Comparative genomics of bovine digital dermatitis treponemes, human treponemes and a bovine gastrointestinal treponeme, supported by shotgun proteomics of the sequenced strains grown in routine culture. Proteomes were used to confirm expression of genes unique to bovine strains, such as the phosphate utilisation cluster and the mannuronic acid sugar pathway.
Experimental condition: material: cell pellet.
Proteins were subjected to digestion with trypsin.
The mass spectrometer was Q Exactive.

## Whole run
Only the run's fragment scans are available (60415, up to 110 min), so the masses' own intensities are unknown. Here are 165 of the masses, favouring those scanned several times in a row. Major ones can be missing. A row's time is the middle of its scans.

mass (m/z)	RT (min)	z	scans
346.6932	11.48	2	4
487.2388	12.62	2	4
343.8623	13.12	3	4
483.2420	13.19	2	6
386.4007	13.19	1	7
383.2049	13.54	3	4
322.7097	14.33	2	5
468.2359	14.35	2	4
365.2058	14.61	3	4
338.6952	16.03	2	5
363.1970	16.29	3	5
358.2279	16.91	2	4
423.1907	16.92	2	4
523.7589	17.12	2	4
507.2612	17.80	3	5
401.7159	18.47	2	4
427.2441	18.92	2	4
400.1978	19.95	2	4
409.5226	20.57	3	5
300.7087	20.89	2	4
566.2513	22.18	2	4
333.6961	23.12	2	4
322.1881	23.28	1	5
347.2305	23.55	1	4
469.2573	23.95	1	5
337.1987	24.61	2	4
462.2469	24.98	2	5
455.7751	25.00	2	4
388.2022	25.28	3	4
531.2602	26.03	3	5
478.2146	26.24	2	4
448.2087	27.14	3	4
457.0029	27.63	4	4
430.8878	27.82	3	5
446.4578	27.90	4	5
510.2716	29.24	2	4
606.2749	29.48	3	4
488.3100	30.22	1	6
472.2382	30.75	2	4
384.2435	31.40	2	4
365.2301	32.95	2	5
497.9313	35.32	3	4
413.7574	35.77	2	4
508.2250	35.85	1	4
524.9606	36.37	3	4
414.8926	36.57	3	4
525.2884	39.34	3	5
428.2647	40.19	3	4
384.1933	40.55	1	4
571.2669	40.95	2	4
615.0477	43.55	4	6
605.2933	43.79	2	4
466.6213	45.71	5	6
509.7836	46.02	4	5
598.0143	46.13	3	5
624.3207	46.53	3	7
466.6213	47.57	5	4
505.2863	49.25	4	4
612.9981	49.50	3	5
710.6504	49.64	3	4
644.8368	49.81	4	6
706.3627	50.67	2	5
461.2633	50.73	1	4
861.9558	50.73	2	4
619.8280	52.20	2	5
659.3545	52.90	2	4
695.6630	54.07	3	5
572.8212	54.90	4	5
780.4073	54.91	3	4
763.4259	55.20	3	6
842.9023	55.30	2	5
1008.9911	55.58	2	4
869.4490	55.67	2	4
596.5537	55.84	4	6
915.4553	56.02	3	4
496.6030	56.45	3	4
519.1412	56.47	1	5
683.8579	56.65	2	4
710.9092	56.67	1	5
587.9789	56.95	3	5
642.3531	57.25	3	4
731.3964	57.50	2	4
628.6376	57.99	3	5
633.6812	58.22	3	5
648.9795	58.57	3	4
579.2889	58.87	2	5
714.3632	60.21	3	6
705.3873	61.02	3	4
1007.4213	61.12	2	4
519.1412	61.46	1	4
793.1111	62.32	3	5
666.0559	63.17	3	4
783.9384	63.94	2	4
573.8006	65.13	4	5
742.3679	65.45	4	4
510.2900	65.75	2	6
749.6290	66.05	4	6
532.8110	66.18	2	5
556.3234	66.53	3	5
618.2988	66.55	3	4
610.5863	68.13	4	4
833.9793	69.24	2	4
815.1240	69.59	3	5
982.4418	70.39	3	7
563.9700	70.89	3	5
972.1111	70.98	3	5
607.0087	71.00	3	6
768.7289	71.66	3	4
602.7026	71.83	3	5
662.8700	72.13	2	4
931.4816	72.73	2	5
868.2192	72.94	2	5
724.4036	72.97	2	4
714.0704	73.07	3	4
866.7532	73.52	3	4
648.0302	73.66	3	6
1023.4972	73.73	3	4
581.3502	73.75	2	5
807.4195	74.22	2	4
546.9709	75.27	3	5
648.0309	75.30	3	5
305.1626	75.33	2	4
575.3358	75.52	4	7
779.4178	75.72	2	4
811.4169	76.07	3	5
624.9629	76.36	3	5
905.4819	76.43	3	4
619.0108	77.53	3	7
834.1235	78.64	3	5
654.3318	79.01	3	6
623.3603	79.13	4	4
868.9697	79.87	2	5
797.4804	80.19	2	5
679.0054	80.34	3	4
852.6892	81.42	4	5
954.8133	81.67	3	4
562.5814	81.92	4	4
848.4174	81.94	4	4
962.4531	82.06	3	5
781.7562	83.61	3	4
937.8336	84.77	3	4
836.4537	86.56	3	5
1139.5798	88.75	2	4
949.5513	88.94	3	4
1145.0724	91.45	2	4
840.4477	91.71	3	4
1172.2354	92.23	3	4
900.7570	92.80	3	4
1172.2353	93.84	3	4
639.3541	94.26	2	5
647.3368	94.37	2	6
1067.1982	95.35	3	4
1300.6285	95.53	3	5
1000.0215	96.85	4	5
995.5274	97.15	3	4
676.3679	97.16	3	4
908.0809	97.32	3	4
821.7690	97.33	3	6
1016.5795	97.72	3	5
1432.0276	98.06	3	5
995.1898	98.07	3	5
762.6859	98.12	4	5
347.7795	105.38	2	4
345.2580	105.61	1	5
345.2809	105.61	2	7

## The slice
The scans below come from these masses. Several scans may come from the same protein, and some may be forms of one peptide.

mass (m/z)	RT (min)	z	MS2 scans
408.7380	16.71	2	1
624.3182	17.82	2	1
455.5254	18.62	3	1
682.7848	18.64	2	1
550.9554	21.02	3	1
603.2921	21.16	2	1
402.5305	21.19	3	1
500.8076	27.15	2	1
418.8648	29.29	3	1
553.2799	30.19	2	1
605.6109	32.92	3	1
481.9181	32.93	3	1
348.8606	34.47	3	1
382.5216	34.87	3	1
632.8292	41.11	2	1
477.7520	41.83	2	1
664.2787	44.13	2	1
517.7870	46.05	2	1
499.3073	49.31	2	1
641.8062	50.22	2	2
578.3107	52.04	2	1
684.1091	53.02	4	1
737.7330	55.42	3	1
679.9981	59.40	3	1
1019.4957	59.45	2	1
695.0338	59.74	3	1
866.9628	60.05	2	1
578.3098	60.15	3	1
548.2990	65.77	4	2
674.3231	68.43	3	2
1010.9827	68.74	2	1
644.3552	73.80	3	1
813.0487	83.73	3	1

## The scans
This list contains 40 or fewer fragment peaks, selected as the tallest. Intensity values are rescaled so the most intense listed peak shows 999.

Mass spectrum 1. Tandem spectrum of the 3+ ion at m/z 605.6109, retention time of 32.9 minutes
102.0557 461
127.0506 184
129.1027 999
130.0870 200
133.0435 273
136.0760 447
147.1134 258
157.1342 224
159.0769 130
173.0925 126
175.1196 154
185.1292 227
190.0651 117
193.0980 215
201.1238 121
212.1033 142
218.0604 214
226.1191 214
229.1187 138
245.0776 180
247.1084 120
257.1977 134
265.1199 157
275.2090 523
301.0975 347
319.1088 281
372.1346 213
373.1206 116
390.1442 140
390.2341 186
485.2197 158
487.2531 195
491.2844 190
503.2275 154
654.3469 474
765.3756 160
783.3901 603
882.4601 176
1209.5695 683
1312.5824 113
Best match: C[Carbamidomethyl]GTALADDEVEYTDKK
Estimated confidence: high
Protein: Valine--tRNA ligase (valS, A0A0B7H1N8, Treponema phagedenis)
Explained peaks: imm. E = 102.0557 | y1-H2O = 129.1027 | y1-NH3 = 130.0870 | a1 = 133.0435 | imm. Y = 136.0760 | y1 = 147.1134 | internal AL-CO = 157.1342 | internal GT = 159.0769 | internal TA = 173.0925 | internal AL = 185.1292 | a2 = 190.0651 | internal EV-CO = 201.1238 | b2 = 218.0604 | internal EV = 229.1187 | internal DE = 245.0776 | internal YT-H2O = 247.1084 | y2-H2O = 257.1977 | internal YT = 265.1199 | y2 = 275.2090 | b3-H2O = 301.0975 | b3 = 319.1088 | b4-H2O = 372.1346 | b4 = 390.1442 | y3 = 390.2341 | b5-H2O = 485.2197 | y4 = 491.2844 | b5 = 503.2275 | y5 = 654.3469 | y6-H2O = 765.3756 | y6 = 783.3901 | y7 = 882.4601 | y11 = 1312.5824

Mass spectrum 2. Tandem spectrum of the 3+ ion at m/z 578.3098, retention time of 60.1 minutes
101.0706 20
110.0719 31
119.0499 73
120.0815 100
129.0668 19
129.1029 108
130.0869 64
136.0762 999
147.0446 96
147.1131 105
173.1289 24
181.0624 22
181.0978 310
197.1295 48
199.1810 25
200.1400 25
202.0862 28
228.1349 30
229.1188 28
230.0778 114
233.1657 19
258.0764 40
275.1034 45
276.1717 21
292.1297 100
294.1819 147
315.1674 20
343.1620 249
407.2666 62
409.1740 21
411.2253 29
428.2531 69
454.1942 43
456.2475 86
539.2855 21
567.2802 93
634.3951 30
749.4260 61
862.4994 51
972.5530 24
Best match: LSIALFTEDQSPAAAAK
Estimated confidence: low
Competing matches: IINDLHQTFLDEFK, very low
More than one sequence is compatible with the scan.
Protein: Valine--tRNA ligase (valS, A0A0B7H1N8, Treponema phagedenis), if the peptide is right
Explained peaks (top candidate): imm. Q = 101.0706 | imm. F = 120.0815 | y1-H2O = 129.1029 | y1-NH3 = 130.0869 | y1 = 147.1131 | a2 = 173.1289 | y2-H2O = 200.1400

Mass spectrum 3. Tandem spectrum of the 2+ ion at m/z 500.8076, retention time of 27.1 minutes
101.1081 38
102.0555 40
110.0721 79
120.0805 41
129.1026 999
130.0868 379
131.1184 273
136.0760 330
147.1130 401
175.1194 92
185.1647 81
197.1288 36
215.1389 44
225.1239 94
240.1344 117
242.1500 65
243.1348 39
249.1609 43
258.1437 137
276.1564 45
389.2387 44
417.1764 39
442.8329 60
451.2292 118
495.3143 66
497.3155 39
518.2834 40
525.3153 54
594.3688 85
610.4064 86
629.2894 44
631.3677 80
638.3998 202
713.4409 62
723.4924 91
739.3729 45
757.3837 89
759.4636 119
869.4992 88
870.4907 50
Best match: LQKIELEK
Estimated confidence: high
Protein: Valine--tRNA ligase (valS, A0A0B7H1N8, Treponema phagedenis)
Explained peaks: imm. K = 101.1081 | imm. E = 102.0555 | y1-H2O = 129.1026 | y1-NH3 = 130.0868 | y1 = 147.1130 | b2-NH3 = 225.1239 | b2 = 242.1500 | y2-H2O = 258.1437 | y2 = 276.1564 | y3 = 389.2387 | y4 = 518.2834 | y5 = 631.3677 | y6 = 759.4636 | y7-NH3 = 870.4907

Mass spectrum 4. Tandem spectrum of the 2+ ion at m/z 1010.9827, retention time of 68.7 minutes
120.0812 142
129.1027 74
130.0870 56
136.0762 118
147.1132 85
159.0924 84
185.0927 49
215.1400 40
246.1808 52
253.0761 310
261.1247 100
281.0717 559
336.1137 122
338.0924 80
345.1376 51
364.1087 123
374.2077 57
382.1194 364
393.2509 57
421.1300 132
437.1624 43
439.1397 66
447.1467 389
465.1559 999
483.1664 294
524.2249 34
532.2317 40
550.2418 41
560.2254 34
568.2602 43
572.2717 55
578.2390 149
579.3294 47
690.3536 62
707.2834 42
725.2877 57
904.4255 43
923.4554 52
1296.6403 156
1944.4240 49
Best match: C[Pyro-carbamidomethyl]HTTIEPYLSEQWFVK
Estimated confidence: medium
Protein: Valine--tRNA ligase (valS, A0A0B7H1N8, Treponema phagedenis), if the peptide is right
Explained peaks: imm. F = 120.0812 | y1-H2O = 129.1027 | y1-NH3 = 130.0870 | imm. Y = 136.0762 | y1 = 147.1132 | imm. W = 159.0924 | internal TI = 215.1400 | y2 = 246.1808 | a2 = 253.0761 | internal PY = 261.1247 | b2 = 281.0717 | b3-H2O = 364.1087 | internal PYL = 374.2077 | b3 = 382.1194 | y3 = 393.2509 | b4-H2O = 465.1559 | b4 = 483.1664 | b5-H2O = 578.2390 | y4 = 579.3294 | y5-NH3 = 690.3536 | b6-H2O = 707.2834 | b6 = 725.2877 | y7 = 923.4554

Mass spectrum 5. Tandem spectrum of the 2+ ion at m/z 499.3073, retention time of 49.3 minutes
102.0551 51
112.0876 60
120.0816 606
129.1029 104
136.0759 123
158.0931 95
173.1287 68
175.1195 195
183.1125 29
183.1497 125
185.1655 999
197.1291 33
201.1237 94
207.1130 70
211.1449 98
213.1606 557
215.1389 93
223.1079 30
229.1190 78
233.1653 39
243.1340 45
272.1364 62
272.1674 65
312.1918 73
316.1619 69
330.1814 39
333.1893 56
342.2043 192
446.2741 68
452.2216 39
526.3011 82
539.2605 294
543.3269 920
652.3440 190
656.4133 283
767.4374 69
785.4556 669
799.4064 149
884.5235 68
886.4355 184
Best match: LVELPLTGR
Estimated confidence: high
Protein: Valine--tRNA ligase (valS, A0A0B7H1N8, Treponema phagedenis)
Explained peaks: imm. E = 102.0551 | imm. R-NH3 = 112.0876 | y1-NH3 = 158.0931 | y1 = 175.1195 | internal LP-CO = 183.1497 | a2 = 185.1655 | internal LT-H2O = 197.1291 | internal VE-CO = 201.1237 | internal LP = 211.1449 | b2 = 213.1606 | internal LT = 215.1389 | internal VE = 229.1190 | internal EL = 243.1340 | y5++ = 272.1674 | internal PLT = 312.1918 | y3-NH3 = 316.1619 | y3 = 333.1893 | b3 = 342.2043 | y4 = 446.2741 | y5-NH3 = 526.3011 | y5 = 543.3269 | y6 = 656.4133 | y7-H2O = 767.4374 | y7 = 785.4556 | y8 = 884.5235

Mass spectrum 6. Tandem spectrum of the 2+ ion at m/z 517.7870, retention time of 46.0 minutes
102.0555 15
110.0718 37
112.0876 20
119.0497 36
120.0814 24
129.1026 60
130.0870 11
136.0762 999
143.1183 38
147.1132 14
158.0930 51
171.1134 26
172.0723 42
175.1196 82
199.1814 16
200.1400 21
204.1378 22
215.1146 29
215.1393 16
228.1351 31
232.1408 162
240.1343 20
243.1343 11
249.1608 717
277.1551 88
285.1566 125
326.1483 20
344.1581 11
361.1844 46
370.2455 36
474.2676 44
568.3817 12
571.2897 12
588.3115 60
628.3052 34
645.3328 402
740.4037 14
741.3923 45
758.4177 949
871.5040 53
Best match: YILGNLEGR
Estimated confidence: high
Protein: Valine--tRNA ligase (valS, A0A0B7H1N8, Treponema phagedenis)
Explained peaks: imm. E = 102.0555 | imm. R-NH3 = 112.0876 | imm. Y = 136.0762 | internal LG-CO = 143.1183 | y1-NH3 = 158.0930 | internal LG = 171.1134 | internal GN = 172.0723 | y1 = 175.1196 | internal NL-CO = 200.1400 | y2-NH3 = 215.1146 | internal LE-CO = 215.1393 | internal NL = 228.1351 | y2 = 232.1408 | internal LE = 243.1343 | a2 = 249.1608 | b2 = 277.1551 | internal LGN = 285.1566 | y3-NH3 = 344.1581 | y3 = 361.1844 | y4 = 474.2676 | y5-NH3 = 571.2897 | y5 = 588.3115 | y6-NH3 = 628.3052 | y6 = 645.3328 | y7-H2O = 740.4037 | y7-NH3 = 741.3923 | y7 = 758.4177 | y8 = 871.5040

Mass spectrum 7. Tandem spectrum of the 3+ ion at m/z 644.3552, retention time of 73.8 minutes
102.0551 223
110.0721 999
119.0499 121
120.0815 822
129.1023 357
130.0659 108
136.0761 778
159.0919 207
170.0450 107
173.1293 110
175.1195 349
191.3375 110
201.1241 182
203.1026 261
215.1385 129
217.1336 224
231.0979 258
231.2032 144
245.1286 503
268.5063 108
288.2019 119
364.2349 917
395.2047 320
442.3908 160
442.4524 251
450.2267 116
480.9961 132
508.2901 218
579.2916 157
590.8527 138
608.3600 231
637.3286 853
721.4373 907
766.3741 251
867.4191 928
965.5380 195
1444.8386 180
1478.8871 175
Best match: LLHPFLPFVTEEIYGR
Estimated confidence: high
Protein: Valine--tRNA ligase (valS, A0A0B7H1N8, Treponema phagedenis)
Explained peaks: imm. E = 102.0551 | imm. H = 110.0721 | imm. F = 120.0815 | imm. Y = 136.0761 | internal VT-CO = 173.1293 | y1 = 175.1195 | internal VT = 201.1241 | internal TE-CO = 203.1026 | internal PF-CO = 217.1336 | internal TE = 231.0979 | internal PF = 245.1286 | b3 = 364.2349 | y3 = 395.2047 | y4 = 508.2901 | b5 = 608.3600 | y5 = 637.3286 | b6 = 721.4373 | y6 = 766.3741 | y7 = 867.4191

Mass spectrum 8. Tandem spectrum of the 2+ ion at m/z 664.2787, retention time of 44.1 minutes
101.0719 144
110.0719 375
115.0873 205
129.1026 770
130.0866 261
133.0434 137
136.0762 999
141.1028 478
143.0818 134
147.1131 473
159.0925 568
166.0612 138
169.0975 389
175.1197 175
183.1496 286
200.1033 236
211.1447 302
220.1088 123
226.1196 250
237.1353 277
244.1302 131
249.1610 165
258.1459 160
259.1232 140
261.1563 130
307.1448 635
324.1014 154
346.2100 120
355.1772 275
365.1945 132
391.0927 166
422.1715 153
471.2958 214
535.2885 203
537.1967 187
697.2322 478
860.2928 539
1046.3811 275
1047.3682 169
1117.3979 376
Best match: IPAWYC[Carbamidomethyl]DDC[Carbamidomethyl]K
Estimated confidence: high
Protein: Valine--tRNA ligase (valS, A0A0B7H1N8, Treponema phagedenis)
Explained peaks: y1-H2O = 129.1026 | y1-NH3 = 130.0866 | imm. C(cam) = 133.0434 | imm. Y = 136.0762 | internal PA-CO = 141.1028 | y1 = 147.1131 | imm. W = 159.0925 | internal PA = 169.0975 | a2 = 183.1496 | b2 = 211.1447 | y2 = 307.1448 | internal YC[Carbamidomethyl] = 324.1014 | internal PAW = 355.1772 | internal C[Carbamidomethyl]DD = 391.0927 | y3 = 422.1715 | y4 = 537.1967 | y5 = 697.2322 | y6 = 860.2928 | y7 = 1046.3811 | y8 = 1117.3979

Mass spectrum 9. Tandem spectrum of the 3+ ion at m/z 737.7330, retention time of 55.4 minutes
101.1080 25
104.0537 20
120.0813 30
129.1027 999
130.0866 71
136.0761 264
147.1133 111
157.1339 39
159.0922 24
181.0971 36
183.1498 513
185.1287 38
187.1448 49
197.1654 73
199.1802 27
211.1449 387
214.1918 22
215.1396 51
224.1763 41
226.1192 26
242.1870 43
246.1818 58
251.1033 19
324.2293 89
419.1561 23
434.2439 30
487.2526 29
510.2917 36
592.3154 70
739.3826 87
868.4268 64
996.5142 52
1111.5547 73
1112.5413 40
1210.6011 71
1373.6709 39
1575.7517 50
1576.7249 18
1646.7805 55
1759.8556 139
Best match: KIPIIADSYVDKEFGTGMVK
Estimated confidence: high
Protein: Valine--tRNA ligase (valS, A0A0B7H1N8, Treponema phagedenis)
Explained peaks: a1 = 101.1080 | imm. M = 104.0537 | imm. F = 120.0813 | y1-H2O = 129.1027 | y1-NH3 = 130.0866 | imm. Y = 136.0761 | y1 = 147.1133 | a2 = 214.1918 | b2-H2O = 224.1763 | b2 = 242.1870 | y2 = 246.1818 | internal IPI = 324.2293 | y4 = 434.2439 | internal PIIAD = 510.2917 | y6 = 592.3154 | y7 = 739.3826 | y8 = 868.4268 | y9 = 996.5142 | y10 = 1111.5547 | y11 = 1210.6011 | y12 = 1373.6709 | y14 = 1575.7517 | y15 = 1646.7805 | y16 = 1759.8556

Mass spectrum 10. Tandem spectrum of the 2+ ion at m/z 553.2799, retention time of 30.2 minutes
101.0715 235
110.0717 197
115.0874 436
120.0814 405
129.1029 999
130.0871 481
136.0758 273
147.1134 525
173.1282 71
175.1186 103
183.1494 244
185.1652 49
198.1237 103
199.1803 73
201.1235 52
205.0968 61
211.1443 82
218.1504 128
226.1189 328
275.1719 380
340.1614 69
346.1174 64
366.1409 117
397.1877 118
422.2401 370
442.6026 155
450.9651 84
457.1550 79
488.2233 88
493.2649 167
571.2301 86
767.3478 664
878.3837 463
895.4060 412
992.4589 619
Best match: LPQNC[Carbamidomethyl]AFGAK
Estimated confidence: high
Protein: Valine--tRNA ligase (valS, A0A0B7H1N8, Treponema phagedenis)
Explained peaks: imm. Q = 101.0715 | imm. F = 120.0814 | y1-H2O = 129.1029 | y1-NH3 = 130.0871 | y1 = 147.1134 | a2 = 183.1494 | internal PQ-CO = 198.1237 | y2-NH3 = 201.1235 | internal FG = 205.0968 | b2 = 211.1443 | y2 = 218.1504 | internal PQ = 226.1189 | y3 = 275.1719 | internal PQN = 340.1614 | internal NC[Carbamidomethyl]A = 346.1174 | y4 = 422.2401 | y9-NH3++ = 488.2233 | internal PQNC[Carbamidomethyl]A = 571.2301 | y7 = 767.3478 | y8-NH3 = 878.3837 | y8 = 895.4060 | y9 = 992.4589

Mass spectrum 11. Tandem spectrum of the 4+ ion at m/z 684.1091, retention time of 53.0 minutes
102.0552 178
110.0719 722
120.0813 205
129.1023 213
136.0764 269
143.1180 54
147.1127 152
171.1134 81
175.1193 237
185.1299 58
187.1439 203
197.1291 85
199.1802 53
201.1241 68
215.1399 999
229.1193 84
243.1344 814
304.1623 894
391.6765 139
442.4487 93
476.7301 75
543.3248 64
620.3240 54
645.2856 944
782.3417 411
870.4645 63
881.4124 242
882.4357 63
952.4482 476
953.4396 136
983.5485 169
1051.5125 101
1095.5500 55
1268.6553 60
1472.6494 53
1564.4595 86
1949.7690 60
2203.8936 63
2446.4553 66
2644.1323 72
Best match: IEIATTRPETLLGDTAVAVHPEDER
Estimated confidence: fairly high
Protein: Valine--tRNA ligase (valS, A0A0B7H1N8, Treponema phagedenis)
Explained peaks: imm. E = 102.0552 | imm. H = 110.0719 | internal LG-CO = 143.1180 | internal LG = 171.1134 | y1 = 175.1193 | internal IA = 185.1299 | a2 = 215.1399 | b2 = 243.1344 | y2 = 304.1623 | y6++ = 391.6765 | y8++ = 476.7301 | y5 = 645.2856 | y6 = 782.3417 | y7 = 881.4124 | y8 = 952.4482 | y9 = 1051.5125

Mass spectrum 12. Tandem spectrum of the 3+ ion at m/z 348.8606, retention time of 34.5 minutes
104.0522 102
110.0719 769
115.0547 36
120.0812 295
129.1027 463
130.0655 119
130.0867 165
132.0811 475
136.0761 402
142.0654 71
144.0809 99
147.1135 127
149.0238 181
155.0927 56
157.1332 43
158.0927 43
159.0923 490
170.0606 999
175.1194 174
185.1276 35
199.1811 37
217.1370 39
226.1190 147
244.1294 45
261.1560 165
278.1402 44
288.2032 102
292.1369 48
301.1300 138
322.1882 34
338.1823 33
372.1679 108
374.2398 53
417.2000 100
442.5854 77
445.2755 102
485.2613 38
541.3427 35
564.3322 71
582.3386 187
Best match: WIYHALNK
Estimated confidence: high
Protein: Valine--tRNA ligase (valS, A0A0B7H1N8, Treponema phagedenis)
Explained peaks: imm. H = 110.0719 | y1-H2O = 129.1027 | y1-NH3 = 130.0867 | imm. Y = 136.0761 | y1 = 147.1135 | imm. W = 159.0923 | y2-NH3 = 244.1294 | y2 = 261.1560 | internal HAL = 322.1882 | internal YHA = 372.1679 | y3 = 374.2398 | y4 = 445.2755 | y5 = 582.3386

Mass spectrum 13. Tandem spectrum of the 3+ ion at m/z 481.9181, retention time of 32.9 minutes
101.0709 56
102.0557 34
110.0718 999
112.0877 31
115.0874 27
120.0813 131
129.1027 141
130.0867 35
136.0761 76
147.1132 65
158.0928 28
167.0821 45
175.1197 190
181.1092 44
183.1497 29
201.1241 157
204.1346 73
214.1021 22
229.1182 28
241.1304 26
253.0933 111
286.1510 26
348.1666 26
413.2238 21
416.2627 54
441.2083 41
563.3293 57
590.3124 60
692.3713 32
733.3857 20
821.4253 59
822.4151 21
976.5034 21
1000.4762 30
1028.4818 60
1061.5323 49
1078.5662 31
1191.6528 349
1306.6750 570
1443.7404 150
Best match: HDLTREEFLQR
Estimated confidence: high
Protein: Valine--tRNA ligase (valS, A0A0B7H1N8, Treponema phagedenis)
Explained peaks: imm. Q = 101.0709 | imm. E = 102.0557 | imm. H = 110.0718 | imm. R-NH3 = 112.0877 | imm. F = 120.0813 | y1-NH3 = 158.0928 | y1 = 175.1197 | internal DL-CO = 201.1241 | internal DL = 229.1182 | b2 = 253.0933 | y2-NH3 = 286.1510 | b3-H2O = 348.1666 | y3 = 416.2627 | b7++ = 441.2083 | y4 = 563.3293 | y5 = 692.3713 | y6 = 821.4253 | b8 = 1028.4818 | y8-NH3 = 1061.5323 | y8 = 1078.5662 | y9 = 1191.6528 | y10 = 1306.6750 | prec = 1443.7404

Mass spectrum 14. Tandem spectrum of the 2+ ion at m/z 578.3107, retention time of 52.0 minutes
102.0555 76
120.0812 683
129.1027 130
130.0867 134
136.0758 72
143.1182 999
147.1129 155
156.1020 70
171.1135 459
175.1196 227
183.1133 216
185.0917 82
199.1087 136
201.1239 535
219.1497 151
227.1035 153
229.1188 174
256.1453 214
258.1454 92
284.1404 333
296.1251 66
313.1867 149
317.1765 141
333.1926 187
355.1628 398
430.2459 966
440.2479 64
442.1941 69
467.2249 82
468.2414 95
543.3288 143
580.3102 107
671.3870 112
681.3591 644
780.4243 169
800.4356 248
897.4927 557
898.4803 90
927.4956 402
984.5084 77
Best match: EVFVTLYER
Estimated confidence: high
Protein: Valine--tRNA ligase (valS, A0A0B7H1N8, Treponema phagedenis)
Explained peaks: a1 = 102.0555 | imm. F = 120.0812 | imm. Y = 136.0758 | y1 = 175.1196 | a2 = 201.1239 | b2 = 229.1188 | y3 = 467.2249 | y4 = 580.3102 | y5 = 681.3591 | y6 = 780.4243 | y7 = 927.4956
Probably co-isolated: GLSPEQLPWK, charge 2, m/z 577.82; its peaks: y1 = 147.1129 | b2 = 171.1135 | b3 = 258.1454 | y2 = 333.1926 | y3 = 430.2459 | y4 = 543.3288 | y5 = 671.3870 | y6 = 800.4356

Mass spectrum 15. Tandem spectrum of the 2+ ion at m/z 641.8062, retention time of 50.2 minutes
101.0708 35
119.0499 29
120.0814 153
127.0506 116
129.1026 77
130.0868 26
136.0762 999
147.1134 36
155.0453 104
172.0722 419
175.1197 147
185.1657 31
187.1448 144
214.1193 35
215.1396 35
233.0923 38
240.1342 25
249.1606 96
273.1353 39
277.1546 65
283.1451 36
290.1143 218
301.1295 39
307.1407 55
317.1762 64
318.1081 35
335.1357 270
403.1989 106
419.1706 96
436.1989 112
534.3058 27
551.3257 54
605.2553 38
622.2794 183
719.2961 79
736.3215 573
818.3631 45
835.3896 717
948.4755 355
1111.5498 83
Best match: GNYLVNWC[Carbamidomethyl]TR
Estimated confidence: high
Protein: Valine--tRNA ligase (valS, A0A0B7H1N8, Treponema phagedenis)
Explained peaks: imm. Y = 136.0762 | b2-NH3 = 155.0453 | b2 = 172.0722 | y1 = 175.1197 | internal VN = 214.1193 | internal YL-CO = 249.1606 | internal NW-CO = 273.1353 | internal YL = 277.1546 | internal NW = 301.1295 | a3 = 307.1407 | b3-NH3 = 318.1081 | b3 = 335.1357 | y3-NH3 = 419.1706 | y3 = 436.1989 | y4-NH3 = 605.2553 | y4 = 622.2794 | y5-NH3 = 719.2961 | y5 = 736.3215 | y6-NH3 = 818.3631 | y6 = 835.3896 | y7 = 948.4755

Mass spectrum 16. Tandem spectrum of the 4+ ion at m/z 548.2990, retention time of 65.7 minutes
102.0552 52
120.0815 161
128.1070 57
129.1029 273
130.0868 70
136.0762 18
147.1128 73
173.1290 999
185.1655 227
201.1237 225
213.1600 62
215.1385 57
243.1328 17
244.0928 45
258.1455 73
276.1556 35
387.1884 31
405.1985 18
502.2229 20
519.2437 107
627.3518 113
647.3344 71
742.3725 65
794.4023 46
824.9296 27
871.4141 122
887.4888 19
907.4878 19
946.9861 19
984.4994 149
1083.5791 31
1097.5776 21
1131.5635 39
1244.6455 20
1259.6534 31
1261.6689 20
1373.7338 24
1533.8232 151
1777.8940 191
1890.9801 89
Best match: SLVLEDLRELDLFKNEEK
Estimated confidence: high
Protein: Valine--tRNA ligase (valS, A0A0B7H1N8, Treponema phagedenis)
Explained peaks: imm. E = 102.0552 | imm. F = 120.0815 | y1-H2O = 129.1029 | y1-NH3 = 130.0868 | y1 = 147.1128 | a2 = 173.1290 | internal LV-CO = 185.1655 | b2 = 201.1237 | internal LV = 213.1600 | internal LE-CO = 215.1385 | internal LE = 243.1328 | internal NE = 244.0928 | y2-H2O = 258.1455 | y2 = 276.1556 | y3-H2O = 387.1884 | y3 = 405.1985 | y4 = 519.2437 | y5 = 647.3344 | y6 = 794.4023 | y13++ = 824.9296 | y7 = 907.4878 | y12 = 1533.8232 | y14 = 1777.8940 | y15 = 1890.9801

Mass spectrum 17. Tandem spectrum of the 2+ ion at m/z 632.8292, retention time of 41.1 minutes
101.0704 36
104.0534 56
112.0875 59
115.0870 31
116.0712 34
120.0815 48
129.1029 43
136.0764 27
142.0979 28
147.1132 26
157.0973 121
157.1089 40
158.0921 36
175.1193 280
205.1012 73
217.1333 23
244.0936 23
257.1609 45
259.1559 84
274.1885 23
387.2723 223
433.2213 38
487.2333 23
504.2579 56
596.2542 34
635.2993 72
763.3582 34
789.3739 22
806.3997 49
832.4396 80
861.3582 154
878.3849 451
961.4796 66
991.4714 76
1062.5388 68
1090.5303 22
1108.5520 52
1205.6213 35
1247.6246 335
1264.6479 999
Best match: RFEAMQDIVR
Estimated confidence: high
Protein: Valine--tRNA ligase (valS, A0A0B7H1N8, Treponema phagedenis)
Explained peaks: imm. Q = 101.0704 | imm. M = 104.0534 | imm. R-NH3 = 112.0875 | imm. F = 120.0815 | y1-H2O = 157.1089 | y1-NH3 = 158.0921 | y1 = 175.1193 | internal QD = 244.0936 | y2-NH3 = 257.1609 | y2 = 274.1885 | y3 = 387.2723 | b3 = 433.2213 | b4-NH3 = 487.2333 | b4 = 504.2579 | b5 = 635.2993 | b6 = 763.3582 | y7 = 832.4396 | b7-NH3 = 861.3582 | b7 = 878.3849 | y8 = 961.4796 | b8 = 991.4714 | a9 = 1062.5388 | b9 = 1090.5303 | y9 = 1108.5520 | prec = 1264.6479

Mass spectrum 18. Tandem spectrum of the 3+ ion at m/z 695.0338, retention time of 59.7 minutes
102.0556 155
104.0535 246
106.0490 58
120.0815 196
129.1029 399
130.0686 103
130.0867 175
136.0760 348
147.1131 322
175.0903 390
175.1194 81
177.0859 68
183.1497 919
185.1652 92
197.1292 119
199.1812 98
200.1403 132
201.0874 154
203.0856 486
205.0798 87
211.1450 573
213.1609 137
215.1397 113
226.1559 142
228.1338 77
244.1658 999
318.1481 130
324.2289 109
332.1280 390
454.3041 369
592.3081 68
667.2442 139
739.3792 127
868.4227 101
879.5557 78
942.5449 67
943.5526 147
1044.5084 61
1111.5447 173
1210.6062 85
Compared with scan 9, this peptide measures about 128.10 Da lighter. Shared peaks include that scan's y1, y6, y7, y8, y10 and y11.
Best match: IPIIADSYVDKEFGTGMVK
Estimated confidence: fairly high
Protein: Valine--tRNA ligase (valS, A0A0B7H1N8, Treponema phagedenis)
Explained peaks: imm. E = 102.0556 | imm. M = 104.0535 | imm. F = 120.0815 | y1-H2O = 129.1029 | y1-NH3 = 130.0867 | imm. Y = 136.0760 | y1 = 147.1131 | a2 = 183.1497 | b2 = 211.1450 | b3 = 324.2289 | y6 = 592.3081 | y7 = 739.3792 | y8 = 868.4227 | y10 = 1111.5447 | y11 = 1210.6062

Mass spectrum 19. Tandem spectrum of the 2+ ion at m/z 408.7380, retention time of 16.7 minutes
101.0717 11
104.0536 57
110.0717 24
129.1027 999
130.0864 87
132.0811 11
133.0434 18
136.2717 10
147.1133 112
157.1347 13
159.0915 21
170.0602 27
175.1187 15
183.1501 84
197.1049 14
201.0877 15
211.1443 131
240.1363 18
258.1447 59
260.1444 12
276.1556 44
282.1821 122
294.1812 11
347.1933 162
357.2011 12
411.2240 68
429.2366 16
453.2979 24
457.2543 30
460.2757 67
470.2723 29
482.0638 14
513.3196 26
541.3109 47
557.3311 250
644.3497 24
Best match: MKPLAEK
Estimated confidence: high
Protein: Valine--tRNA ligase (valS, A0A0B7H1N8, Treponema phagedenis)
Explained peaks: imm. M = 104.0536 | y1-H2O = 129.1027 | y1-NH3 = 130.0864 | y1 = 147.1133 | y2-H2O = 258.1447 | b2 = 260.1444 | y2 = 276.1556 | internal PLA = 282.1821 | y3 = 347.1933 | b3 = 357.2011 | internal PLAE = 411.2240 | y4 = 460.2757 | b4 = 470.2723 | a5 = 513.3196 | b5 = 541.3109 | y5 = 557.3311

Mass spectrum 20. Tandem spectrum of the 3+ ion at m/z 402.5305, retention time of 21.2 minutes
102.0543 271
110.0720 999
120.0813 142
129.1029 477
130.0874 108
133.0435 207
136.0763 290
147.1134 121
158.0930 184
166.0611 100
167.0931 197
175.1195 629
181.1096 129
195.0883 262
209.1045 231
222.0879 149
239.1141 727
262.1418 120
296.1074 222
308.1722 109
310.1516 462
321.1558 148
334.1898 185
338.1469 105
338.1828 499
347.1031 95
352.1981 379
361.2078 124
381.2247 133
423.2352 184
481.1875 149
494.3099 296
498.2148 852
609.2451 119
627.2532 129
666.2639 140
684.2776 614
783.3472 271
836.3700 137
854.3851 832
Best match: ITHAVGEC[Carbamidomethyl]YR
Estimated confidence: high
Protein: Valine--tRNA ligase (valS, A0A0B7H1N8, Treponema phagedenis)
Explained peaks: imm. E = 102.0543 | imm. H = 110.0720 | imm. C(cam) = 133.0435 | imm. Y = 136.0763 | y1-NH3 = 158.0930 | y1 = 175.1195 | internal HA-CO = 181.1096 | internal HA = 209.1045 | internal TH = 239.1141 | internal HAV = 308.1722 | internal THA = 310.1516 | y2-NH3 = 321.1558 | b3-H2O = 334.1898 | y2 = 338.1828 | internal GEC[Carbamidomethyl] = 347.1031 | b3 = 352.1981 | b4 = 423.2352 | y3-NH3 = 481.1875 | y3 = 498.2148 | y4-H2O = 609.2451 | y4 = 627.2532 | y5-H2O = 666.2639 | y5 = 684.2776 | y6 = 783.3472 | y7-H2O = 836.3700 | y7 = 854.3851

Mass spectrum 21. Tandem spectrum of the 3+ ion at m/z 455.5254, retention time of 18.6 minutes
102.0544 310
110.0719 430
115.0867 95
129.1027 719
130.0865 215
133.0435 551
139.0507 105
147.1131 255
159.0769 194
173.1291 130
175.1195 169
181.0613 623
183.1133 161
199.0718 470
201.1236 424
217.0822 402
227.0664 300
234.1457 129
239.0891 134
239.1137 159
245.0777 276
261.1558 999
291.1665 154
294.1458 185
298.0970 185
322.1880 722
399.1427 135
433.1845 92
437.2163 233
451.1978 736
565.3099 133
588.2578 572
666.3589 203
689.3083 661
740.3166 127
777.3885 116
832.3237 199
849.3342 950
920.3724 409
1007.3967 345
Best match: EDLSAC[Carbamidomethyl]THC[Carbamidomethyl]GSK
Estimated confidence: high
Protein: Valine--tRNA ligase (valS, A0A0B7H1N8, Treponema phagedenis)
Explained peaks: a1 = 102.0544 | imm. H = 110.0719 | y1-H2O = 129.1027 | y1-NH3 = 130.0865 | imm. C(cam) = 133.0435 | y1 = 147.1131 | internal SA = 159.0769 | internal LS-CO = 173.1291 | internal LS-H2O = 183.1133 | internal LS = 201.1236 | a2 = 217.0822 | b2-H2O = 227.0664 | y2 = 234.1457 | internal TH = 239.1137 | b2 = 245.0777 | y3 = 291.1665 | internal HC[Carbamidomethyl] = 298.0970 | internal C[Carbamidomethyl]TH = 399.1427 | y4-H2O = 433.1845 | y4 = 451.1978 | y5 = 588.2578 | y6 = 689.3083 | y7 = 849.3342 | y8 = 920.3724 | y9 = 1007.3967

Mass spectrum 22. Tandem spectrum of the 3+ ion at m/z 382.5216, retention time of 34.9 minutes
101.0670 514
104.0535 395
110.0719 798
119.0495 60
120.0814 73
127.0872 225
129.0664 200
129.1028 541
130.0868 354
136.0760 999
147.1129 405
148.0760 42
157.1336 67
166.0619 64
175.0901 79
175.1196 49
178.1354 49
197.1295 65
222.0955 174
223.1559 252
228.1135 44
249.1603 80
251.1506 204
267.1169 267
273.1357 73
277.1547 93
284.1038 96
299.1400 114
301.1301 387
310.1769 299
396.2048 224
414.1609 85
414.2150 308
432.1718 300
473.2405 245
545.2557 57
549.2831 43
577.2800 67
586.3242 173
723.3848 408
Best match: GAMYHIYYK
Estimated confidence: high
Protein: Valine--tRNA ligase (valS, A0A0B7H1N8, Treponema phagedenis)
Explained peaks: imm. M = 104.0535 | imm. H = 110.0719 | b2 = 129.0664 | y1-H2O = 129.1028 | y1-NH3 = 130.0868 | imm. Y = 136.0760 | y1 = 147.1129 | internal HI-CO = 223.1559 | internal IY-CO = 249.1603 | internal HI = 251.1506 | internal YH-CO = 273.1357 | internal IY = 277.1547 | internal YH = 301.1301 | y2 = 310.1769 | internal YHI = 414.2150 | internal MYH = 432.1718 | y3 = 473.2405 | internal MYHI = 545.2557 | internal YHIY = 577.2800 | y4 = 586.3242 | y5 = 723.3848

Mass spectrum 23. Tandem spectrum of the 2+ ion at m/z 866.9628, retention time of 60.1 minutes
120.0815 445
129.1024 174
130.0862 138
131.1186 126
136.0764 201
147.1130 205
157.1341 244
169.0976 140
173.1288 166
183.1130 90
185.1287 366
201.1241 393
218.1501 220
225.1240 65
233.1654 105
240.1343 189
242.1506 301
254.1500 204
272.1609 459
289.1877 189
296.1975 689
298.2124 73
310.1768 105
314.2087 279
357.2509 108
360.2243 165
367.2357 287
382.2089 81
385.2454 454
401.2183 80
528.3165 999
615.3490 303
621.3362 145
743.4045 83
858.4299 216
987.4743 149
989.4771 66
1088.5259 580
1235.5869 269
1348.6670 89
Best match: LSIALFTEDQSPAAAAK
Estimated confidence: high
Protein: Valine--tRNA ligase (valS, A0A0B7H1N8, Treponema phagedenis)
Explained peaks: imm. F = 120.0815 | y1-H2O = 129.1024 | y1-NH3 = 130.0862 | y1 = 147.1130 | internal IA-CO = 157.1341 | internal PA = 169.0976 | a2 = 173.1288 | b2-H2O = 183.1130 | internal IA = 185.1287 | b2 = 201.1241 | y2 = 218.1501 | internal PAA = 240.1343 | y3-NH3 = 272.1609 | y3 = 289.1877 | b3-H2O = 296.1975 | internal IAL = 298.2124 | b3 = 314.2087 | a4 = 357.2509 | y4 = 360.2243 | b4-H2O = 367.2357 | internal PAAAA = 382.2089 | b4 = 385.2454 | y6 = 528.3165 | y7 = 615.3490 | y8 = 743.4045 | y9 = 858.4299 | y10 = 987.4743 | y11 = 1088.5259 | y12 = 1235.5869 | y13 = 1348.6670

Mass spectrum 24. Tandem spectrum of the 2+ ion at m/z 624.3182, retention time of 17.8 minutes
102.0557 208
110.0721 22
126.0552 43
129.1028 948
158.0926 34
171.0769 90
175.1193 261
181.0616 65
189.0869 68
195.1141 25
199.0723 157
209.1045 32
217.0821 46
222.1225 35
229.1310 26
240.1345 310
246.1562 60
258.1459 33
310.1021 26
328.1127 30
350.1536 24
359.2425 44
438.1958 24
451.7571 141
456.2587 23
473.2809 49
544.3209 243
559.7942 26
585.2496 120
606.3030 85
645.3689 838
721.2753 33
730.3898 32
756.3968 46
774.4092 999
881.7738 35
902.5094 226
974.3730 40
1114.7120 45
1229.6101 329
Best match: ESEKETANLAR
Estimated confidence: high
Protein: Valine--tRNA ligase (valS, A0A0B7H1N8, Treponema phagedenis)
Explained peaks: a1 = 102.0557 | y1-NH3 = 158.0926 | y1 = 175.1193 | a2 = 189.0869 | b2-H2O = 199.0723 | b2 = 217.0821 | y2-NH3 = 229.1310 | internal EK-H2O = 240.1345 | y2 = 246.1562 | internal EK = 258.1459 | b3-H2O = 328.1127 | y3 = 359.2425 | y8++ = 451.7571 | y4-NH3 = 456.2587 | y4 = 473.2809 | y5 = 544.3209 | y10++ = 559.7942 | b5-H2O = 585.2496 | y6 = 645.3689 | y7-H2O = 756.3968 | y7 = 774.4092 | y8 = 902.5094

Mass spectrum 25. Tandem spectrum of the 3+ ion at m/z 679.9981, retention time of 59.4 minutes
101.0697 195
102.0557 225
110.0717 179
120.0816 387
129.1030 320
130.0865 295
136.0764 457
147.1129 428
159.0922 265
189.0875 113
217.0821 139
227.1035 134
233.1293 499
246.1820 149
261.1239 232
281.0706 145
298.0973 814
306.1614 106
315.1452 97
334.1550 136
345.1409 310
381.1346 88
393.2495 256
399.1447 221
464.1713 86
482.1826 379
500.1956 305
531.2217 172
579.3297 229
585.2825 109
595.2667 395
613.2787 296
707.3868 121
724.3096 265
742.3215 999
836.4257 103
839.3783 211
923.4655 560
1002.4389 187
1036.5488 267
Best match: C[Carbamidomethyl]HTTIEPYLSEQWFVK
Estimated confidence: high
Protein: Valine--tRNA ligase (valS, A0A0B7H1N8, Treponema phagedenis)
Explained peaks: imm. Q = 101.0697 | imm. E = 102.0557 | imm. H = 110.0717 | imm. F = 120.0816 | y1-H2O = 129.1030 | y1-NH3 = 130.0865 | imm. Y = 136.0764 | y1 = 147.1129 | imm. W = 159.0922 | internal SE-CO = 189.0875 | internal SE = 217.0821 | internal EP = 227.1035 | internal PY-CO = 233.1293 | y2 = 246.1820 | internal PY = 261.1239 | b2 = 298.0973 | internal WF-CO = 306.1614 | internal QW = 315.1452 | internal WF = 334.1550 | internal SEQ = 345.1409 | b3-H2O = 381.1346 | y3 = 393.2495 | b3 = 399.1447 | b4-H2O = 482.1826 | b4 = 500.1956 | internal SEQW = 531.2217 | y4 = 579.3297 | a5 = 585.2825 | b5-H2O = 595.2667 | b5 = 613.2787 | y5 = 707.3868 | b6-H2O = 724.3096 | b6 = 742.3215 | y6 = 836.4257 | b7 = 839.3783 | y7 = 923.4655 | b8 = 1002.4389 | y8 = 1036.5488

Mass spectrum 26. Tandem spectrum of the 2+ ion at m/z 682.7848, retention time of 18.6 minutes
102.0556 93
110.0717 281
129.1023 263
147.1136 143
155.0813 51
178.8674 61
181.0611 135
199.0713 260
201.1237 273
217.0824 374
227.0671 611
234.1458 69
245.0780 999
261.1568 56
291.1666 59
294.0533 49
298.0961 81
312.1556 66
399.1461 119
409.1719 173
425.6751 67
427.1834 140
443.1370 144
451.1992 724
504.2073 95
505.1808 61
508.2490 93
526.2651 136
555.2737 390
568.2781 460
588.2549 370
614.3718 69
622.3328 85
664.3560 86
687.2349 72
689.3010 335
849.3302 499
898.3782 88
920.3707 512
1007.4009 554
Same neutral mass as scan 21, at another charge and at about the same time. Shared peaks include that scan's y2, y3, y4, y5, y6, y7, y8 and y9.
Best match: EDLSAC[Carbamidomethyl]THC[Carbamidomethyl]GSK
Estimated confidence: high
Protein: Valine--tRNA ligase (valS, A0A0B7H1N8, Treponema phagedenis)
Explained peaks: a1 = 102.0556 | imm. H = 110.0717 | y1-H2O = 129.1023 | y1 = 147.1136 | internal LS = 201.1237 | a2 = 217.0824 | b2-H2O = 227.0671 | y2 = 234.1458 | b2 = 245.0780 | y3 = 291.1666 | internal HC[Carbamidomethyl] = 298.0961 | internal C[Carbamidomethyl]TH = 399.1461 | b4-H2O = 427.1834 | y4 = 451.1992 | y9++ = 504.2073 | y5 = 588.2549 | y6 = 689.3010 | y7 = 849.3302 | y8 = 920.3707 | y9 = 1007.4009

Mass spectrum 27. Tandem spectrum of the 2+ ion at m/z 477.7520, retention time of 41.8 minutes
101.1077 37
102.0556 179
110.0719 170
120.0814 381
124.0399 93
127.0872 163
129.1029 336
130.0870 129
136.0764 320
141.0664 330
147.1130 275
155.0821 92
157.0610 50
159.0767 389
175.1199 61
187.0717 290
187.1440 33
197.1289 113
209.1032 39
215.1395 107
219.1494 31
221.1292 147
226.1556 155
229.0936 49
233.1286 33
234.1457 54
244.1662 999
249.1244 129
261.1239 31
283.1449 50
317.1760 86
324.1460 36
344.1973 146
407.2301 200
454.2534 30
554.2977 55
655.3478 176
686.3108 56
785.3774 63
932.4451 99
Best match: GEITFYPK
Estimated confidence: high
Protein: Valine--tRNA ligase (valS, A0A0B7H1N8, Treponema phagedenis)
Explained peaks: imm. K = 101.1077 | imm. E = 102.0556 | imm. F = 120.0814 | y1-H2O = 129.1029 | y1-NH3 = 130.0870 | imm. Y = 136.0764 | y1 = 147.1130 | a2 = 159.0767 | b2 = 187.0717 | internal IT-CO = 187.1440 | internal IT-H2O = 197.1289 | internal IT = 215.1395 | internal TF-CO = 221.1292 | y2-H2O = 226.1556 | internal YP-CO = 233.1286 | y2 = 244.1662 | internal TF = 249.1244 | internal YP = 261.1239 | y3 = 407.2301 | y4 = 554.2977 | y5 = 655.3478

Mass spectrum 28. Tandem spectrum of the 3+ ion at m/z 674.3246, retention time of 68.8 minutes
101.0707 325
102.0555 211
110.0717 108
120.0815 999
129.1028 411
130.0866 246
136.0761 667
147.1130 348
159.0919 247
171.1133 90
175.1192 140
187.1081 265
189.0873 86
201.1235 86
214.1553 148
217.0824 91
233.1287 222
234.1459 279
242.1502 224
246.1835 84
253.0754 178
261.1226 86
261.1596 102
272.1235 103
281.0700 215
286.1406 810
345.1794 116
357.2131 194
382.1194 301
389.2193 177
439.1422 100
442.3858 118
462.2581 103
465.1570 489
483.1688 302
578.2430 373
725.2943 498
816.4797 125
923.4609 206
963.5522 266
Best match: C[Pyro-carbamidomethyl]HTTIEPYLSEQWFVK
Estimated confidence: low
Protein: Valine--tRNA ligase (valS, A0A0B7H1N8, Treponema phagedenis), if the peptide is right
Explained peaks: imm. Q = 101.0707 | imm. E = 102.0555 | imm. H = 110.0717 | imm. F = 120.0815 | y1-H2O = 129.1028 | y1-NH3 = 130.0866 | imm. Y = 136.0761 | y1 = 147.1130 | imm. W = 159.0919 | internal SE-CO = 189.0873 | internal LS = 201.1235 | internal SE = 217.0824 | internal PY-CO = 233.1287 | y2 = 246.1835 | a2 = 253.0754 | internal PY = 261.1226 | b2 = 281.0700 | b3 = 382.1194 | b4-H2O = 465.1570 | b4 = 483.1688 | b5-H2O = 578.2430 | b6 = 725.2943 | y7 = 923.4609

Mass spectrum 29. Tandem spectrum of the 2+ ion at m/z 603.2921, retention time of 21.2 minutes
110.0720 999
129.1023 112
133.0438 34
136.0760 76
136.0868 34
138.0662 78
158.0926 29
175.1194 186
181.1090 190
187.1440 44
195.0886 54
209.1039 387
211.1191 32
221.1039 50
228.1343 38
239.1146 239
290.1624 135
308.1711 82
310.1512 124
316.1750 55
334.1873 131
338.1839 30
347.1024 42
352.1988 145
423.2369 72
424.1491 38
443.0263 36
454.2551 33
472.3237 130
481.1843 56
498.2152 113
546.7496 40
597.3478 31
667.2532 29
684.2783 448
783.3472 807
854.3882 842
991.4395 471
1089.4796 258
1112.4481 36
Same neutral mass as scan 20, in a different charge state and at about the same time. Shared peaks include that scan's b3, b4, y1, y2, y3, y5, y6 and y7.
Best match: ITHAVGEC[Carbamidomethyl]YR
Estimated confidence: high
Protein: Valine--tRNA ligase (valS, A0A0B7H1N8, Treponema phagedenis)
Explained peaks: imm. H = 110.0720 | imm. C(cam) = 133.0438 | imm. Y = 136.0760 | y1-NH3 = 158.0926 | y1 = 175.1194 | internal HA-CO = 181.1090 | a2 = 187.1440 | internal HA = 209.1039 | internal TH-CO = 211.1191 | internal TH-H2O = 221.1039 | internal AVG = 228.1343 | internal TH = 239.1146 | b6++ = 290.1624 | internal HAV = 308.1711 | internal THA = 310.1512 | b3-H2O = 334.1873 | y2 = 338.1839 | internal GEC[Carbamidomethyl] = 347.1024 | b3 = 352.1988 | b4 = 423.2369 | y3-NH3 = 481.1843 | y3 = 498.2152 | y9++ = 546.7496 | y5-NH3 = 667.2532 | y5 = 684.2783 | y6 = 783.3472 | y7 = 854.3882 | y8 = 991.4395

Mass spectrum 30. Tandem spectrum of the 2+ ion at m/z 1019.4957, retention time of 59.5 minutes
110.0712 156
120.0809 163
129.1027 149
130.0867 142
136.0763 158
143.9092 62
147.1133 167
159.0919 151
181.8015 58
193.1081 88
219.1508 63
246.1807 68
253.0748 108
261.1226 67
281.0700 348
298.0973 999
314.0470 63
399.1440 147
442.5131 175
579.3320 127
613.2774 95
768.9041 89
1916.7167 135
Same neutral mass as scan 25, in a different charge state and at about the same time. Recurring here: that scan's b2, b3, b5, y1, y2 and y4.
Best match: C[Carbamidomethyl]HTTIEPYLSEQWFVK
Estimated confidence: fairly high
Protein: Valine--tRNA ligase (valS, A0A0B7H1N8, Treponema phagedenis)
Explained peaks: imm. H = 110.0712 | imm. F = 120.0809 | y1-H2O = 129.1027 | y1-NH3 = 130.0867 | imm. Y = 136.0763 | y1 = 147.1133 | imm. W = 159.0919 | y2 = 246.1807 | internal PY = 261.1226 | b2 = 298.0973 | b3 = 399.1440 | y4 = 579.3320 | b5 = 613.2774

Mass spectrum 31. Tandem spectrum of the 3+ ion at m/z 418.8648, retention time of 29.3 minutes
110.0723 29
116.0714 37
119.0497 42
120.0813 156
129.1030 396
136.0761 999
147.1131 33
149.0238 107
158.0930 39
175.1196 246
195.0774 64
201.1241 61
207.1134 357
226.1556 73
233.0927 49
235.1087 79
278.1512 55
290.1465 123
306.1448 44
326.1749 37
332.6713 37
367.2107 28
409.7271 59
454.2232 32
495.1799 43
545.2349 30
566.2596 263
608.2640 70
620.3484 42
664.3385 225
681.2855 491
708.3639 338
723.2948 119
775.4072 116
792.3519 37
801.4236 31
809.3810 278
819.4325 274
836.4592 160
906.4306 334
Best match: AYNPKDFEDR
Estimated confidence: high
Protein: Valine--tRNA ligase (valS, A0A0B7H1N8, Treponema phagedenis)
Explained peaks: imm. F = 120.0813 | imm. Y = 136.0761 | y1-NH3 = 158.0930 | y1 = 175.1196 | a2 = 207.1134 | internal PK = 226.1556 | b2 = 235.1087 | y2 = 290.1465 | y4 = 566.2596 | y5 = 681.2855 | y6-NH3 = 792.3519 | y6 = 809.3810 | y7 = 906.4306

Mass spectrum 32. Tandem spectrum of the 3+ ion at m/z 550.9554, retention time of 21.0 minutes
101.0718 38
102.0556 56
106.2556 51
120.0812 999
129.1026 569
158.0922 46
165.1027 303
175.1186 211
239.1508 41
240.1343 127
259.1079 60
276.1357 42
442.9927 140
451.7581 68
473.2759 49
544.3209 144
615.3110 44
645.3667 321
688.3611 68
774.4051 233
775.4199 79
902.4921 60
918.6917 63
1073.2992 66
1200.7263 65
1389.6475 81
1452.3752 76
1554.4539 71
Against scan 24, this peptide measures about 403.22 Da heavier. The peaks in common include scan 24's y1, y4, y5, y6, y7, y8 and y8++.
Best match: FQKESEKETANLAR
Estimated confidence: high
Protein: Valine--tRNA ligase (valS, A0A0B7H1N8, Treponema phagedenis)
Explained peaks: imm. Q = 101.0718 | imm. E = 102.0556 | imm. F = 120.0812 | y1-NH3 = 158.0922 | y1 = 175.1186 | b2-NH3 = 259.1079 | b2 = 276.1357 | y8++ = 451.7581 | y4 = 473.2759 | y5 = 544.3209 | y11-H2O++ = 615.3110 | y6 = 645.3667 | y12++ = 688.3611 | y7 = 774.4051 | y8 = 902.4921

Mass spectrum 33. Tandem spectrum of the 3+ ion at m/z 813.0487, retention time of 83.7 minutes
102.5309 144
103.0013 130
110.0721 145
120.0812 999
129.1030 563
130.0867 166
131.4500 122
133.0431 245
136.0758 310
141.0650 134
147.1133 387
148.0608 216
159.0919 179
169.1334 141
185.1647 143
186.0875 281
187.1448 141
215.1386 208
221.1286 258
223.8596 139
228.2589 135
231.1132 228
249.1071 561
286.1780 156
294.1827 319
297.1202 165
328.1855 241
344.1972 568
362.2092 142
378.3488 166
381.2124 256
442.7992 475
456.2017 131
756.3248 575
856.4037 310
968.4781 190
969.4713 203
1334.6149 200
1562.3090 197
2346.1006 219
Best match: FTLAFMC[Carbamidomethyl]AQGQDVLVDMESFK
Estimated confidence: fairly high
Protein: Valine--tRNA ligase (valS, A0A0B7H1N8, Treponema phagedenis)
Explained peaks: imm. F = 120.0812 | y1-H2O = 129.1030 | y1-NH3 = 130.0867 | imm. C(cam) = 133.0431 | y1 = 147.1133 | a2 = 221.1286 | b2-H2O = 231.1132 | internal TLA = 286.1780 | y2 = 294.1827 | internal DVL = 328.1855 | b3-H2O = 344.1972 | b3 = 362.2092 | y3 = 381.2124 | y6 = 756.3248 | y8 = 968.4781

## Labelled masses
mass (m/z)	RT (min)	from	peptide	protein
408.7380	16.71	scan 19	MKPLAEK	valS
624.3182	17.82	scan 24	ESEKETANLAR	valS
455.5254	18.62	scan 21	EDLSAC[Carbamidomethyl]THC[Carbamidomethyl]GSK	valS
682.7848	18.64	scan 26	EDLSAC[Carbamidomethyl]THC[Carbamidomethyl]GSK	valS
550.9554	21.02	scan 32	FQKESEKETANLAR	valS
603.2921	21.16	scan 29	ITHAVGEC[Carbamidomethyl]YR	valS
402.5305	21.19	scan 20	ITHAVGEC[Carbamidomethyl]YR	valS
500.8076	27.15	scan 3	LQKIELEK	valS
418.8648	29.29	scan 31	AYNPKDFEDR	valS
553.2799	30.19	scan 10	LPQNC[Carbamidomethyl]AFGAK	valS
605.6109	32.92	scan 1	C[Carbamidomethyl]GTALADDEVEYTDKK	valS
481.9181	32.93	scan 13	HDLTREEFLQR	valS
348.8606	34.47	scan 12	WIYHALNK	valS
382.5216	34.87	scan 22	GAMYHIYYK	valS
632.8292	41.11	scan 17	RFEAMQDIVR	valS
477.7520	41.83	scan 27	GEITFYPK	valS
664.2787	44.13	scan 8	IPAWYC[Carbamidomethyl]DDC[Carbamidomethyl]K	valS
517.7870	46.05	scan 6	YILGNLEGR	valS
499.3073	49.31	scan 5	LVELPLTGR	valS
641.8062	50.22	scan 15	GNYLVNWC[Carbamidomethyl]TR	valS
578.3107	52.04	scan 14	EVFVTLYER	valS
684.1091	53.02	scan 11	IEIATTRPETLLGDTAVAVHPEDER	valS
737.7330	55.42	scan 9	KIPIIADSYVDKEFGTGMVK	valS
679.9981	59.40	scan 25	C[Carbamidomethyl]HTTIEPYLSEQWFVK	valS
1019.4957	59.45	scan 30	C[Carbamidomethyl]HTTIEPYLSEQWFVK	valS
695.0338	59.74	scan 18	IPIIADSYVDKEFGTGMVK	valS
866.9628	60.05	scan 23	LSIALFTEDQSPAAAAK	valS
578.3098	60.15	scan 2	LSIALFTEDQSPAAAAK (uncertain)	valS, if the peptide is right
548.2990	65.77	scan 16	SLVLEDLRELDLFKNEEK	valS
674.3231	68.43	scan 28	C[Pyro-carbamidomethyl]HTTIEPYLSEQWFVK (only a guess)	valS, if the peptide is right
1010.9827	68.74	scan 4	C[Pyro-carbamidomethyl]HTTIEPYLSEQWFVK (uncertain)	valS, if the peptide is right
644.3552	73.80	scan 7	LLHPFLPFVTEEIYGR	valS
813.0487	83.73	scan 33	FTLAFMC[Carbamidomethyl]AQGQDVLVDMESFK	valS

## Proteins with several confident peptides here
- Scans 1, 3, 5, 6, 7, 8, 9, 10, 11, 12, 13, 14, 15, 16, 17, 18, 19, 20, 21, 22, 23, 24, 25, 26, 27, 29, 30, 31, 32 and 33: 27 peptides of Valine--tRNA ligase (valS, A0A0B7H1N8, Treponema phagedenis). These scans cover residues 5-22, 112-122, 164-172, 178-212, 226-250, 258-286, 334-384, 392-399, 427-436, 443-454, 563-583, 598-606, 622-629, 695-720, 746-755, 772-788 and 843-856 of its 900 residues. Scans 2, 4 and 28 may belong here too.